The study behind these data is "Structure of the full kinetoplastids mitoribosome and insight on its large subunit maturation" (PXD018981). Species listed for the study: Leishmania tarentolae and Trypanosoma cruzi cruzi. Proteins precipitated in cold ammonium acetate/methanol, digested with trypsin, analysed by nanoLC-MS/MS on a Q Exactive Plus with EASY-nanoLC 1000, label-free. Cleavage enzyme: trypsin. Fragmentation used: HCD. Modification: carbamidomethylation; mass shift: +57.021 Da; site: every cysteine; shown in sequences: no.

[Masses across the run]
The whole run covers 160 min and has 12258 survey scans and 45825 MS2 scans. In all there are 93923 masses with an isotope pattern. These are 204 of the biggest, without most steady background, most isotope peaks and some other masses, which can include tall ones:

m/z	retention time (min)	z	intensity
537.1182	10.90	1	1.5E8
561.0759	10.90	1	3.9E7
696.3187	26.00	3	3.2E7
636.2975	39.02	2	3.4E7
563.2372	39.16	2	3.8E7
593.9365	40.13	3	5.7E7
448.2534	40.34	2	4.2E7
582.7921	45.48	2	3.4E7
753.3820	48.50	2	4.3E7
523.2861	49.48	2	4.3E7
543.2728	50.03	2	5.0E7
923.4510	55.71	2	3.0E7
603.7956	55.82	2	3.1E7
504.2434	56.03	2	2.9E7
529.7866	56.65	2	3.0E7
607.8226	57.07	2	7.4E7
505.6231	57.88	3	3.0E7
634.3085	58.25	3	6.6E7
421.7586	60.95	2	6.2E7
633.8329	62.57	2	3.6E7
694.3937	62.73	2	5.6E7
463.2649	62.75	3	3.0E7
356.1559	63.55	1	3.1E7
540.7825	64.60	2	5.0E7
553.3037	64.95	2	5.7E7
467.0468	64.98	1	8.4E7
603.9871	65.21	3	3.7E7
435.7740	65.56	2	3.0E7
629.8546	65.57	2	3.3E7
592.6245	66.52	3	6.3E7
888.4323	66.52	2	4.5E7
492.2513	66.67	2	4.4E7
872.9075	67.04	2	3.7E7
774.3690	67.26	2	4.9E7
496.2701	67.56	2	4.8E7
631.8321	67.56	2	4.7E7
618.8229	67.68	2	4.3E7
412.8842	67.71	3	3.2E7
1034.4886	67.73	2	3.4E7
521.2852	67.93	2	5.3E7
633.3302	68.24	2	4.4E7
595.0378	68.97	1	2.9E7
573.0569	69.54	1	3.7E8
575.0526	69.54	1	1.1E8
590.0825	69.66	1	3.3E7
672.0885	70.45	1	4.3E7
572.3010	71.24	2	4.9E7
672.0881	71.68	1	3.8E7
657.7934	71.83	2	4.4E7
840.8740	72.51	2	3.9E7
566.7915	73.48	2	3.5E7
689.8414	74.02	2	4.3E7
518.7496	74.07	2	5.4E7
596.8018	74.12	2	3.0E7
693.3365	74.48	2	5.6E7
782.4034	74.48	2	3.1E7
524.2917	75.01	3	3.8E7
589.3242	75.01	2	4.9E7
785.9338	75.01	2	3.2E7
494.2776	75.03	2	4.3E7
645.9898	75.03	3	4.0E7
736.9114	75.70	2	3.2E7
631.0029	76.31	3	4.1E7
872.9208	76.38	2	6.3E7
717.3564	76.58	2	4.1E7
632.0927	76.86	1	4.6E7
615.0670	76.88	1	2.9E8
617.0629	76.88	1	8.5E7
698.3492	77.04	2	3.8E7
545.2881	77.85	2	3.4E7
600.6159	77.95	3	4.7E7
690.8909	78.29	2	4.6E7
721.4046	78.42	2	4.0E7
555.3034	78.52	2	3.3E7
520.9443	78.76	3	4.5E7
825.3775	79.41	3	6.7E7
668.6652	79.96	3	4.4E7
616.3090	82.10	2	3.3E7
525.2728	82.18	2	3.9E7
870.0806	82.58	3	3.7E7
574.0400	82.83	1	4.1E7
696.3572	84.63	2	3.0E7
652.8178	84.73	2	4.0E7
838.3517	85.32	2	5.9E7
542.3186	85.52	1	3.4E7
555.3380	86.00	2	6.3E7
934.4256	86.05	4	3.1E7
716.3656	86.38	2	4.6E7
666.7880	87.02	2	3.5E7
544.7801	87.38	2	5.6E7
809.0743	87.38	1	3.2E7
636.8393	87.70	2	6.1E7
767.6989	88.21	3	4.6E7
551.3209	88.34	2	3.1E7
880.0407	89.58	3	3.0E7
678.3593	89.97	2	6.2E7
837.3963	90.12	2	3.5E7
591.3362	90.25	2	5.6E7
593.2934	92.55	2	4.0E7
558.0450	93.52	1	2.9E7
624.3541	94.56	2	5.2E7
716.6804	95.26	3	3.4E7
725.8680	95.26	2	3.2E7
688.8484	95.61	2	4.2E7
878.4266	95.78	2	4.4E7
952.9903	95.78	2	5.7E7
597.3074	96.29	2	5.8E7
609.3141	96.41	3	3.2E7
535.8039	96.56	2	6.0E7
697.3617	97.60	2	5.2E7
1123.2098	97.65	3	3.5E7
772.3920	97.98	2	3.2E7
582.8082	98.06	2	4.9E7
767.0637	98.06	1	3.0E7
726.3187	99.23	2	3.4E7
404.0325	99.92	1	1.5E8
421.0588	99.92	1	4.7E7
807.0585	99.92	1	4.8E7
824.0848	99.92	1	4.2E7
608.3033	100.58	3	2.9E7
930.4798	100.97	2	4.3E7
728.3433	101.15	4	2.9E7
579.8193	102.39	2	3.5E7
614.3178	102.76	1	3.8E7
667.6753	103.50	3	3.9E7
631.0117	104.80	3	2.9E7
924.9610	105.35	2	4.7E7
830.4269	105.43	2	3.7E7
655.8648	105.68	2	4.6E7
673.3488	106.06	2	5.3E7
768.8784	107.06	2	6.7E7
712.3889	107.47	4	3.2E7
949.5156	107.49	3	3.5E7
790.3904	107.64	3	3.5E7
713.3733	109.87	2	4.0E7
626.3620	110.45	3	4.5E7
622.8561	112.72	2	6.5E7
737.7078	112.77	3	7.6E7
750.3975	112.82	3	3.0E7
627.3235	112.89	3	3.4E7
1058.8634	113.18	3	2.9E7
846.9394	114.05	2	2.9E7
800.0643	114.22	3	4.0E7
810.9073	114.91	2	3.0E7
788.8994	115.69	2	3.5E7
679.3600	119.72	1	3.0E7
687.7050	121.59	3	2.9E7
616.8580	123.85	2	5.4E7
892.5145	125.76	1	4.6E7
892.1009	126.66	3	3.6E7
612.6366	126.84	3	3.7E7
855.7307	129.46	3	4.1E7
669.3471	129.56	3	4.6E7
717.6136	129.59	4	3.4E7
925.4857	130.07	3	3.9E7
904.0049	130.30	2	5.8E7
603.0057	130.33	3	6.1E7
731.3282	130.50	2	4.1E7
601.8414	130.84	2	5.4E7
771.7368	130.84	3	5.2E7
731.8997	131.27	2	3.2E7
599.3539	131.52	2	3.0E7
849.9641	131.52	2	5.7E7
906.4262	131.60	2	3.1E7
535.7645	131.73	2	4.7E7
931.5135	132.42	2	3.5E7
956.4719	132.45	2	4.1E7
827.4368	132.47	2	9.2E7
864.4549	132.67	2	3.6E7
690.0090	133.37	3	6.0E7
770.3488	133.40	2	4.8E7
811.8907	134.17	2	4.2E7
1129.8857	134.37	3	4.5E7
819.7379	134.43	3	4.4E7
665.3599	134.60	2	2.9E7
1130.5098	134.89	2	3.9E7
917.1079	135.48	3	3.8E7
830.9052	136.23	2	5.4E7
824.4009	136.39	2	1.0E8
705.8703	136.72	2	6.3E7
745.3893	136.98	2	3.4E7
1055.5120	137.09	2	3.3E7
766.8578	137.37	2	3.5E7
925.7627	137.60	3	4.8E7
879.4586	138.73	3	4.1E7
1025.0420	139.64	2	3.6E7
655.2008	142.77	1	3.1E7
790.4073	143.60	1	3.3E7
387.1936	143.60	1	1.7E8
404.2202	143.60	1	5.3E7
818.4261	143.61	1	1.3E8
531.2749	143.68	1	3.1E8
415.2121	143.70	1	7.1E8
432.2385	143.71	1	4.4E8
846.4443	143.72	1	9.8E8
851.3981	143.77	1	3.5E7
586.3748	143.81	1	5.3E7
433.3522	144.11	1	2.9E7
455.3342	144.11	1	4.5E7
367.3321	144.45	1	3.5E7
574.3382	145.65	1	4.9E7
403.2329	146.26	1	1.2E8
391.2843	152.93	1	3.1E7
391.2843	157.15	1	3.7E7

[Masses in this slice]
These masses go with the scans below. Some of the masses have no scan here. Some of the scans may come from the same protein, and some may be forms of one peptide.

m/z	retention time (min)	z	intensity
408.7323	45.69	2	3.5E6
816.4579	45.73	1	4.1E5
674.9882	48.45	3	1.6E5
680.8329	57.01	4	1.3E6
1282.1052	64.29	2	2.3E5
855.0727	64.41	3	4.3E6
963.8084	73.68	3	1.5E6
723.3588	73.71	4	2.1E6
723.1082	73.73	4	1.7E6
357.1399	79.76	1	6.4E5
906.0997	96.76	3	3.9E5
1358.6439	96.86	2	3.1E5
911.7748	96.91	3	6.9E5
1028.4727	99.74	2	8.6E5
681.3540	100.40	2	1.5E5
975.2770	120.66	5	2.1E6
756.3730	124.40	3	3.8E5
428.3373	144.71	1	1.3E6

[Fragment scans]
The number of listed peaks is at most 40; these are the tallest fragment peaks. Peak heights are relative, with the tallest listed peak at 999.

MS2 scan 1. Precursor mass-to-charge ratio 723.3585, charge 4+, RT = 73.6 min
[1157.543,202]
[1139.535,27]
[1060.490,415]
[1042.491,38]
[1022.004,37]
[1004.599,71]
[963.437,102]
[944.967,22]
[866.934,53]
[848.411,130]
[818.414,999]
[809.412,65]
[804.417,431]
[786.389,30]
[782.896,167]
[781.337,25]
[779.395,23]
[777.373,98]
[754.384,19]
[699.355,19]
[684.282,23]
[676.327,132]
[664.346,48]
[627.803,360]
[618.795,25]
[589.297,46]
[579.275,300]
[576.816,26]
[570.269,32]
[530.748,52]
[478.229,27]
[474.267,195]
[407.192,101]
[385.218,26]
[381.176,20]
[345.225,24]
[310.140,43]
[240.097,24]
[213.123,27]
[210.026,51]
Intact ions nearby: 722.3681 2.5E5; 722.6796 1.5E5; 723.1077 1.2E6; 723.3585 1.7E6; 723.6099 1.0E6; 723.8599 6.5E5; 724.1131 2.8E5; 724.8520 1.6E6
Best candidate: RQSAQGASPLRPEEGAPPPDATSDERGL at M+1
Reliability: 99%
Peak identities:
- int. PPD, 310.140
- y3, 345.225
- int. PPDA, 381.176
- int. PPPD, 407.192
- y4, 474.267
- int. PPPDA, 478.229
- y10(2+), 530.748
- y11-18(2+), 570.269
- b11(2+), 576.816
- y11(2+), 579.275
- y5, 589.297
- y12-18(2+), 618.795
- y12(2+), 627.803
- y6, 676.327
- b7, 699.355
- b14(2+), 754.384
- y7, 777.373
- b15(2+), 782.896
- b8, 786.389
- b16-18(2+), 809.412
- b16(2+), 818.414
- y8, 848.411
- b17(2+), 866.934
- y9, 963.437
- y10, 1060.490
- y11-18, 1139.535
- y11, 1157.543

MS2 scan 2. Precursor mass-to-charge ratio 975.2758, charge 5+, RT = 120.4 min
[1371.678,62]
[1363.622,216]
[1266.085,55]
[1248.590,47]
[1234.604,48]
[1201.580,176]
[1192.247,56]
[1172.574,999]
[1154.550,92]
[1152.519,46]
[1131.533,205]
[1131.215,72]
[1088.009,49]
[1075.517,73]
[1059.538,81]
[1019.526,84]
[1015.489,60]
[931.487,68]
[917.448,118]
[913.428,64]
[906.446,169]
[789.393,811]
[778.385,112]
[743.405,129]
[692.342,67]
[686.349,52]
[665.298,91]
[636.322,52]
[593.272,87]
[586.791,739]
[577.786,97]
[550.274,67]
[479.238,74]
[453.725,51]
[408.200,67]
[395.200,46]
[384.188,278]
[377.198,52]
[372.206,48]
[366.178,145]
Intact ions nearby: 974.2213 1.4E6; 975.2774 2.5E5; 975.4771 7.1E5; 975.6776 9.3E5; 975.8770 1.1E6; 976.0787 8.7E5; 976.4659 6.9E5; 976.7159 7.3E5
Best candidate: none found

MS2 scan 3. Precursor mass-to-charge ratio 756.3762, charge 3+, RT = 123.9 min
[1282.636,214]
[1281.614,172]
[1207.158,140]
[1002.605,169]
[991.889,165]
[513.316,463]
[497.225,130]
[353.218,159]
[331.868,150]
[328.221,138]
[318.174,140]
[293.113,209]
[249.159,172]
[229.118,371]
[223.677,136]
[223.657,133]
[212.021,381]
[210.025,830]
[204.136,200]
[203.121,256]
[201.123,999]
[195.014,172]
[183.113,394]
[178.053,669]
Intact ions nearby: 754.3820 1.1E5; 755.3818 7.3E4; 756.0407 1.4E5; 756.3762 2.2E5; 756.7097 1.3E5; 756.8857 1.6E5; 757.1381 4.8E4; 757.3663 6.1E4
Best candidate: none found

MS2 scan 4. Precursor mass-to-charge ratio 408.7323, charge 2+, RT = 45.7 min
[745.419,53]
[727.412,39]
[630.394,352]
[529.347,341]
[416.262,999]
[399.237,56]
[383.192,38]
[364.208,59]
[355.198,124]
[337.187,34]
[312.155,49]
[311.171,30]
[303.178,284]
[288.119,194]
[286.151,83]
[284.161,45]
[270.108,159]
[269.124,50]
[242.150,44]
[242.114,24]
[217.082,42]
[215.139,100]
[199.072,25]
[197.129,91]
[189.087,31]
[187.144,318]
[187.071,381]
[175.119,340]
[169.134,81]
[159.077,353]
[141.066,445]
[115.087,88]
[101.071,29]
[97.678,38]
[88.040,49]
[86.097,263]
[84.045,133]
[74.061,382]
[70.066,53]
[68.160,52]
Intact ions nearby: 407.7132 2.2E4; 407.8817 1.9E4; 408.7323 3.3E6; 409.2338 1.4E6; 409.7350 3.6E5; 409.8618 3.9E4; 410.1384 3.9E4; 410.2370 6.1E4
Best candidate: ADTLLQR
Reliability: 99%
Peak identities:
- immonium T, 74.061
- immonium Q-17, 84.045
- immonium L/I, 86.097
- immonium D, 88.040
- immonium Q, 101.071
- a2, 159.077
- y1, 175.119
- b2, 187.071
- int. TL-28, 187.144
- int. DT-28, 189.087
- int. TL-18, 197.129
- int. DT-18, 199.072
- int. TL, 215.139
- int. DT, 217.082
- int. LQ, 242.150
- b3-18, 270.108
- y2-17, 286.151
- b3, 288.119
- y2, 303.178
- y6-18(2+), 364.208
- b4-18, 383.192
- y3-17, 399.237
- y3, 416.262
- y4, 529.347
- y5, 630.394
- y6-18, 727.412
- y6, 745.419

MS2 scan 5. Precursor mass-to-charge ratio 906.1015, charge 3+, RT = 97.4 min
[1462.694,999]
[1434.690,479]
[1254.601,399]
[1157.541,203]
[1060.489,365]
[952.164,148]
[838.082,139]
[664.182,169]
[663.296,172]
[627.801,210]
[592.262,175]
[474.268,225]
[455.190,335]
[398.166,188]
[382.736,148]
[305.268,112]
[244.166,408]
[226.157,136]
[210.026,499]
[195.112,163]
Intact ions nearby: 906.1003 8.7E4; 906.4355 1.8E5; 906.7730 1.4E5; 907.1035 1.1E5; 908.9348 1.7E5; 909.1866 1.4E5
Best candidate: [Gln->pyro-Glu]-QSAQGASPLRPEEGAPPPDATSDERGL
Reliability: 60%
Peak identities:
- int. PP, 195.112
- b4, 398.166
- b5, 455.190
- y4, 474.268
- y12(2+), 627.801
- y10, 1060.489
- y11, 1157.541
- y12, 1254.601
- a15, 1434.690
- b15, 1462.694

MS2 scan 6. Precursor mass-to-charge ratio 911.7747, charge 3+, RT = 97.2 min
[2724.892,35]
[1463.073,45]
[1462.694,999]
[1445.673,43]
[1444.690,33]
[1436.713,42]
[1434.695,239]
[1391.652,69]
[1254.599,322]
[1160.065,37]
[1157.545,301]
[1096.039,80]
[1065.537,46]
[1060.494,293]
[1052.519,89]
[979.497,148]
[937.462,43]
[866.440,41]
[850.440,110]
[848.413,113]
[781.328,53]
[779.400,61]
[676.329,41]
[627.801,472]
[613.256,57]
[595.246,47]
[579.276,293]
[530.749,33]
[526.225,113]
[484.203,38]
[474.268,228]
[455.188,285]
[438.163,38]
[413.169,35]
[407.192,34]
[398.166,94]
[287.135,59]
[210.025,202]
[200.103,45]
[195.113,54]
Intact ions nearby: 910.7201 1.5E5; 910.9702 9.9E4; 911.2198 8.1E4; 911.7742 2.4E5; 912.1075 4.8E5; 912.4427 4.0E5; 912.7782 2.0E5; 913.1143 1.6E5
Best candidate: QSAQGASPLRPEEGAPPPDATSDERGL
Reliability: 90%
Peak identities:
- int. PP, 195.113
- int. AQ, 200.103
- b3, 287.135
- b4-17, 398.166
- int. PPPD, 407.192
- int. PEEG, 413.169
- b5-17, 455.188
- y4, 474.268
- int. PEEGA, 484.203
- b6-17, 526.225
- y10(2+), 530.749
- y11(2+), 579.276
- b7-17, 613.256
- y12(2+), 627.801
- y6, 676.329
- y8, 848.413
- b10-17, 979.497
- y20(2+), 1052.519
- y10, 1060.494
- y21(2+), 1096.039
- y11, 1157.545
- y23(2+), 1160.065
- y12, 1254.599
- b14-17, 1391.652
- b15-17, 1462.694

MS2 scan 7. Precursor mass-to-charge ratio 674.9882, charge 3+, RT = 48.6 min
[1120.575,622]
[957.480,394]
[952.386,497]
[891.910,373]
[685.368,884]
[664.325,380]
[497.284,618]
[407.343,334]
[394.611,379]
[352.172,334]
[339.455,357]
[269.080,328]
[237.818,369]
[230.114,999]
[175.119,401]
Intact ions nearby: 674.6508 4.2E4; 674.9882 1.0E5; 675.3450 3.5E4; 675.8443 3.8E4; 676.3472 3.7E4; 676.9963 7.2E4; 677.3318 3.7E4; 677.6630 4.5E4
Best candidate: YRSQECGAIGSQTSPQPR at M+1
Reliability: 90%
Peak identities:
- y1, 175.119
- y4, 497.284
- y6, 685.368
- b8, 952.386
- y9, 957.480

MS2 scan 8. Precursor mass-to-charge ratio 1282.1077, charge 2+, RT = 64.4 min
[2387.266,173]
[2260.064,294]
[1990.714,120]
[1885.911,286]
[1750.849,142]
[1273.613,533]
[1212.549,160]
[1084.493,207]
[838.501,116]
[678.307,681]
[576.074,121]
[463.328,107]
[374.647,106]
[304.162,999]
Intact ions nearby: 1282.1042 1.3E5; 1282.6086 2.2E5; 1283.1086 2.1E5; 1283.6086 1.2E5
Against scan 6, this peptide measures about 170.10 Da lighter. Moved by the same mass: scan 6's y4 to 304.162 (y2 here), y8 to 678.307 (y6 here), y12 to 1084.493 (y10 here).
Best candidate: QSAQGASPLRPEEGAPPPDATSDER
Reliability: 60%
Peak identities:
- y2, 304.162
- y6, 678.307
- y10, 1084.493
- y12, 1212.549
- b19, 1885.911
- b23, 2260.064

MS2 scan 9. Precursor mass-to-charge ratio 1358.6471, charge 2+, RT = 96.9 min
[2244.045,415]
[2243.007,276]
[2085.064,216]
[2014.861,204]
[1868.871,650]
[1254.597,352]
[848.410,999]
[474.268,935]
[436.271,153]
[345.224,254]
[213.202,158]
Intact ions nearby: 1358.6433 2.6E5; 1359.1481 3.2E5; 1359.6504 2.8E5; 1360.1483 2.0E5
Relative to scan 6, this peptide measures about 17.02 Da lighter. The peaks in common include scan 6's y4, y8 and y12.
Best candidate: [Gln->pyro-Glu]-QSAQGASPLRPEEGAPPPDATSDERGL
Reliability: 60%
Peak identities:
- y3, 345.224
- y4, 474.268
- y8, 848.410
- y12, 1254.597
- b19, 1868.871
- b23, 2243.007

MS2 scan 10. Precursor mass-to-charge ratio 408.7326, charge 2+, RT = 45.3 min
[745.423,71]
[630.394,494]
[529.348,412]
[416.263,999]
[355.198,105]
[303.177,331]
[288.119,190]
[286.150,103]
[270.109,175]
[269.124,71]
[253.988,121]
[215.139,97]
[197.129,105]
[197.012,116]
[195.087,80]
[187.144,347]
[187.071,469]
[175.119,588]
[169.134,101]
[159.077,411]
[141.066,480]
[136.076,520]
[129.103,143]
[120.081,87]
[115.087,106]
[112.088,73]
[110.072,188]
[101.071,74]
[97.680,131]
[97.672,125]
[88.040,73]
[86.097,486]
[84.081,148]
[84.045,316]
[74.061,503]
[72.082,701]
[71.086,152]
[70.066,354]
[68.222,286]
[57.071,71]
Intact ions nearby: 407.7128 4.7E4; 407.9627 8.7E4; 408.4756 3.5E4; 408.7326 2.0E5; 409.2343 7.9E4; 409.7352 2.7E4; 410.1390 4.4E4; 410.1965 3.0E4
The same precursor as scan 4 and at about the same time. Shared peaks include scan 4's b2, b3, y1, y2, y3, y4, y5 and y6.
Best candidate: ADTLLQR
Reliability: 99%
Peak identities:
- immonium T, 74.061
- immonium Q-17, 84.045
- immonium L/I, 86.097
- immonium D, 88.040
- immonium Q, 101.071
- immonium R-17, 112.088
- a2, 159.077
- y1, 175.119
- b2, 187.071
- int. TL-28, 187.144
- int. TL-18, 197.129
- int. TL, 215.139
- b3-18, 270.109
- y2-17, 286.150
- b3, 288.119
- y2, 303.177
- y3, 416.263
- y4, 529.348
- y5, 630.394
- y6, 745.423

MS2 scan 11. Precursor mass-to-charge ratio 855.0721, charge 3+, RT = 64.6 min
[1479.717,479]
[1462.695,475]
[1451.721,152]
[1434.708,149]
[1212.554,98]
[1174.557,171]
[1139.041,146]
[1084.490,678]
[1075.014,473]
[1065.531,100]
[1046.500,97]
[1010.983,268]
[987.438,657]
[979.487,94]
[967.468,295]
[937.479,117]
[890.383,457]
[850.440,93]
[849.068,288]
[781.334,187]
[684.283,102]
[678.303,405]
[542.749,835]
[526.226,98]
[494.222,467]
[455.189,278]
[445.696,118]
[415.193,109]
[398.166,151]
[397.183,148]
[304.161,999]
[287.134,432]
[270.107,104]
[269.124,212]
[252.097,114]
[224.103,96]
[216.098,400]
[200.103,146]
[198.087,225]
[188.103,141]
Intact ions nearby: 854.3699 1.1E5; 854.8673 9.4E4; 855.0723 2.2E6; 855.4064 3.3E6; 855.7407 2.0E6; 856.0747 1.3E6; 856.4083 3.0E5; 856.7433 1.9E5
Against scan 6, the neutral mass is about 170.11 Da lighter. The peaks in common include that scan's b3. Moved by the same mass, divided by the ion's charge: scan 6's y4 to 304.161 (y2 here), y8 to 678.303 (y6 here), y10 to 890.383 (y8 here), y10(2+) to 445.696 (y8(2+) here), y11 to 987.438 (y9 here).
Best candidate: QSAQGASPLRPEEGAPPPDATSDER
Reliability: 99%
Peak identities:
- a2, 188.103
- b2-18, 198.087
- int. AQ, 200.103
- b2, 216.098
- b3-18, 269.124
- b3-17, 270.107
- b3, 287.134
- y2, 304.161
- b4-18, 397.183
- b4-17, 398.166
- b4, 415.193
- y8(2+), 445.696
- b5-17, 455.189
- y9(2+), 494.222
- b6-17, 526.226
- y10(2+), 542.749
- y6, 678.303
- p-18(3+), 849.068
- y8, 890.383
- y18(2+), 967.468
- b10-17, 979.487
- y9, 987.438
- y19(2+), 1010.983
- y20(2+), 1046.500
- y21(2+), 1075.014
- y10, 1084.490
- y22(2+), 1139.041
- y23(2+), 1174.557
- y12, 1212.554
- a15, 1451.721
- b15-17, 1462.695
- b15, 1479.717

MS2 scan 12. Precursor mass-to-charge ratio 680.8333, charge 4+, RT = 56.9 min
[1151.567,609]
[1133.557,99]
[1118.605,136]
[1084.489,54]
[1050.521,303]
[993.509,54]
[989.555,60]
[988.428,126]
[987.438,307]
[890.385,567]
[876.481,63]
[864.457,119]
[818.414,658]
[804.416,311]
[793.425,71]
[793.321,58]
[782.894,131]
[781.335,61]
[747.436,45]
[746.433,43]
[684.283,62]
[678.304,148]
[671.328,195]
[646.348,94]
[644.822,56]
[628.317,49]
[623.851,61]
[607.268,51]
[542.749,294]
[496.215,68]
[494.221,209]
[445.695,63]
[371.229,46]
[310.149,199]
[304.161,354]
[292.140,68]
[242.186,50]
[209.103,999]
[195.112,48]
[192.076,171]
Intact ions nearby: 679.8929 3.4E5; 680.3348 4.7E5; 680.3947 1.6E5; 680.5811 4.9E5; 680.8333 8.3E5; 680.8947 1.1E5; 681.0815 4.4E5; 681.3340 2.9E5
Best candidate: RQSAQGASPLRPEEGAPPPDATSDER at M+1
Reliability: 90%
Peak identities:
- int. PP, 195.112
- y2, 304.161
- y8(2+), 445.695
- y9(2+), 494.221
- y10(2+), 542.749
- y5, 607.268
- b6, 628.317
- y6, 678.304
- b15(2+), 782.894
- b16(2+), 818.414
- y8, 890.385
- y9, 987.438
- y10, 1084.489

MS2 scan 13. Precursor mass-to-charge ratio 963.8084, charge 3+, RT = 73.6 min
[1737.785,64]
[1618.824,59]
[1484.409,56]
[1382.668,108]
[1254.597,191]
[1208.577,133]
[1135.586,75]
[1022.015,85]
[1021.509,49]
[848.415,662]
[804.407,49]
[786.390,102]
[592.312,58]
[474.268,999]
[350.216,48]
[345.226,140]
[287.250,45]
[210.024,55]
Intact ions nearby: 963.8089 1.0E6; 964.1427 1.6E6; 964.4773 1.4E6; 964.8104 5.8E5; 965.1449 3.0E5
Compared with scan 6, this peptide measures about 156.10 Da heavier. Recurring here: scan 6's y4, y8 and y12.
Best candidate: RQSAQGASPLRPEEGAPPPDATSDERGL
Reliability: 90%
Peak identities:
- y3, 345.226
- y4, 474.268
- b8, 786.390
- y8, 848.415
- b20(2+), 1021.509
- b20(2+)+i, 1022.015
- b11-17, 1135.586
- b24(2+), 1208.577
- y12, 1254.597
- y14, 1382.668
- y17, 1737.785

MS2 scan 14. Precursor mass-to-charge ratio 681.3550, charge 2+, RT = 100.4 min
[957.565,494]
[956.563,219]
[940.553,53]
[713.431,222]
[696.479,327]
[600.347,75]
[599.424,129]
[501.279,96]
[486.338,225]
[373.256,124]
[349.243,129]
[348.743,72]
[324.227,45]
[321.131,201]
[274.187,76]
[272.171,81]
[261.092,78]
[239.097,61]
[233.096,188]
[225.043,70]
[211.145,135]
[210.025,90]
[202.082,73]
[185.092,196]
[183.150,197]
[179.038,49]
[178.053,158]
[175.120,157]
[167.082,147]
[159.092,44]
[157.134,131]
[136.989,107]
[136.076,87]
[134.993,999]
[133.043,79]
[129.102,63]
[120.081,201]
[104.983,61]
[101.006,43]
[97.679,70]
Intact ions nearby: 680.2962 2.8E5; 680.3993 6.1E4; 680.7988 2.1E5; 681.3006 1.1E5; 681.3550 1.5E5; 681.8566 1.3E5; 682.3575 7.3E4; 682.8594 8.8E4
Best candidate: GGFCNILVTQPR
Reliability: 90%
Peak identities:
- immonium F, 120.081
- immonium C(cam), 133.043
- y1, 175.120
- y2, 272.171
- y4, 501.279
- y5, 600.347
- y6, 713.431
- y8, 940.553

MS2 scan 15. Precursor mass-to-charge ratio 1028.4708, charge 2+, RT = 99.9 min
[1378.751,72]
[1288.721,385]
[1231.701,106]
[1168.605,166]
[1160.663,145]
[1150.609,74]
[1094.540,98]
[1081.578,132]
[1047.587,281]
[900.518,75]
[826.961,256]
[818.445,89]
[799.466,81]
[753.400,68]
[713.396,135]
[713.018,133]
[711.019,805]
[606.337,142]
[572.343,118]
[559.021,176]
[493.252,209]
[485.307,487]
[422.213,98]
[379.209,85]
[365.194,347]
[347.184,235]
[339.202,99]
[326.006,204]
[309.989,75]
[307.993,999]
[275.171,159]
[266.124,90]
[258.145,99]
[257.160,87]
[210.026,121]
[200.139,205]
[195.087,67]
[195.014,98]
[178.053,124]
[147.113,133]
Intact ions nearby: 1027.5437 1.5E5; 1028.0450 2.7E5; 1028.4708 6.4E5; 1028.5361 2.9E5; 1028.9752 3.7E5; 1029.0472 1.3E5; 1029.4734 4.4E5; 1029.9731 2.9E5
Best candidate: unknown

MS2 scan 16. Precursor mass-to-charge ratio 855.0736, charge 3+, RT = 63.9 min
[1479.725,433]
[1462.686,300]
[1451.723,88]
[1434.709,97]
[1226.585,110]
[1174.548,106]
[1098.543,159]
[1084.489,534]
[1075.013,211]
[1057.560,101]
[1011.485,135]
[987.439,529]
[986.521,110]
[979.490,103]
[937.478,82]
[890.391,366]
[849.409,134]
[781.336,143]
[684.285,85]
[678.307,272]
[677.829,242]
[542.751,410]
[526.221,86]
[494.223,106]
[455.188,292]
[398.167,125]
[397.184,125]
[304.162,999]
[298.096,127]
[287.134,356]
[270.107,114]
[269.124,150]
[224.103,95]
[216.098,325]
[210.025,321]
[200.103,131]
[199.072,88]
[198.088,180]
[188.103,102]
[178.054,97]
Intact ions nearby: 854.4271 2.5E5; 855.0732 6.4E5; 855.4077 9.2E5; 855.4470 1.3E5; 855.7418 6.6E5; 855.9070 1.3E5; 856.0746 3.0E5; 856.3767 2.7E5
The same precursor as scan 11. Recurring here: that scan's y6, y8, y9, y9(2+), y10, y10(2+), y21(2+) and y23(2+).
Best candidate: QSAQGASPLRPEEGAPPPDATSDER
Reliability: 90%
Peak identities:
- a2, 188.103
- b2-18, 198.088
- b2-17, 199.072
- int. AQ, 200.103
- b2, 216.098
- b3-18, 269.124
- b3-17, 270.107
- b3, 287.134
- y2, 304.162
- b4-18, 397.184
- b4-17, 398.167
- b5-17, 455.188
- y9(2+), 494.223
- b6-17, 526.221
- y10(2+), 542.751
- y6, 678.307
- p-17(3+), 849.409
- y8, 890.391
- b10-17, 979.490
- y9, 987.439
- y21(2+), 1075.013
- y10, 1084.489
- y23(2+), 1174.548
- a15, 1451.723
- b15-17, 1462.686
- b15, 1479.725

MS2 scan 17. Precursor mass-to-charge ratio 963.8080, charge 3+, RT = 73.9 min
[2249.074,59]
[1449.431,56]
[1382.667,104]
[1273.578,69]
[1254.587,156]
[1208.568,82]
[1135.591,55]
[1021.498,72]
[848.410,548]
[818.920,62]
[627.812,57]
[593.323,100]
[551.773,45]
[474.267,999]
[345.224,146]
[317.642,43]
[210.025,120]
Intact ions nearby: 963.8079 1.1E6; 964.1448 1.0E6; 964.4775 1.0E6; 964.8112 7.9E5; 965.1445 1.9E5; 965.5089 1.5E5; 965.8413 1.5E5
Same precursor as scan 13 and at about the same time. Shared peaks include scan 13's b20(2+), b24(2+), y3, y4, y8, y12 and y14.
Best candidate: RQSAQGASPLRPEEGAPPPDATSDERGL
Reliability: 60%
Peak identities:
- y3, 345.224
- y4, 474.267
- y12(2+), 627.812
- y8, 848.410
- b20(2+), 1021.498
- b11-17, 1135.591
- b24(2+), 1208.568
- y12, 1254.587
- y14, 1382.667

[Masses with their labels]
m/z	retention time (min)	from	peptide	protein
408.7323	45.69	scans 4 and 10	ADTLLQR	Uncharacterized protein (A0A640KHI2)
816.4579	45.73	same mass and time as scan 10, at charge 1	ADTLLQR	Uncharacterized protein (A0A640KHI2)
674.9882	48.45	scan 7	YRSQECGAIGSQTSPQPR at M+1	RNA helicase (A0A640KT69)
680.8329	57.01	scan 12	RQSAQGASPLRPEEGAPPPDATSDER at M+1	Uncharacterized protein (A0A640KHI2)
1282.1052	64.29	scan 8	QSAQGASPLRPEEGAPPPDATSDER (uncertain)	Uncharacterized protein (A0A640KHI2), if the peptide is right
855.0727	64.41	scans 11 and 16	QSAQGASPLRPEEGAPPPDATSDER	Uncharacterized protein (A0A640KHI2)
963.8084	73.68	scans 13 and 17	RQSAQGASPLRPEEGAPPPDATSDERGL	Uncharacterized protein (A0A640KHI2)
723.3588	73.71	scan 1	RQSAQGASPLRPEEGAPPPDATSDERGL at M+1	Uncharacterized protein (A0A640KHI2)
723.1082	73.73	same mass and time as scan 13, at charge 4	RQSAQGASPLRPEEGAPPPDATSDERGL	Uncharacterized protein (A0A640KHI2)
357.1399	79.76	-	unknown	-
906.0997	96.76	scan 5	[Gln->pyro-Glu]-QSAQGASPLRPEEGAPPPDATSDERGL (uncertain)	Uncharacterized protein (A0A640KHI2), if the peptide is right
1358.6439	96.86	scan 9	[Gln->pyro-Glu]-QSAQGASPLRPEEGAPPPDATSDERGL (uncertain)	Uncharacterized protein (A0A640KHI2), if the peptide is right
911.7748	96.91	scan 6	QSAQGASPLRPEEGAPPPDATSDERGL	Uncharacterized protein (A0A640KHI2)
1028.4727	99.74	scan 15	unknown	-
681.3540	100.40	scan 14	GGFCNILVTQPR	RNA helicase (A0A640KT69)
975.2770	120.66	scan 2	unknown	-
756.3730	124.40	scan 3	unknown	-
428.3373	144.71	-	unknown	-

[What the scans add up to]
- Scans 1, 4, 6, 10, 11, 12, 13 and 16: 5 peptides of Uncharacterized protein (LtaPh_1503300, A0A640KHI2). These scans cover residues 756-762 and 772-799 of its 799 residues. Scans 5, 8, 9 and 17 may belong here too.
- Scans 7 and 14: 2 peptides of RNA helicase (LtaPh_3414100, A0A640KT69). These scans cover residues 90-107 and 842-853 of its 1828 residues.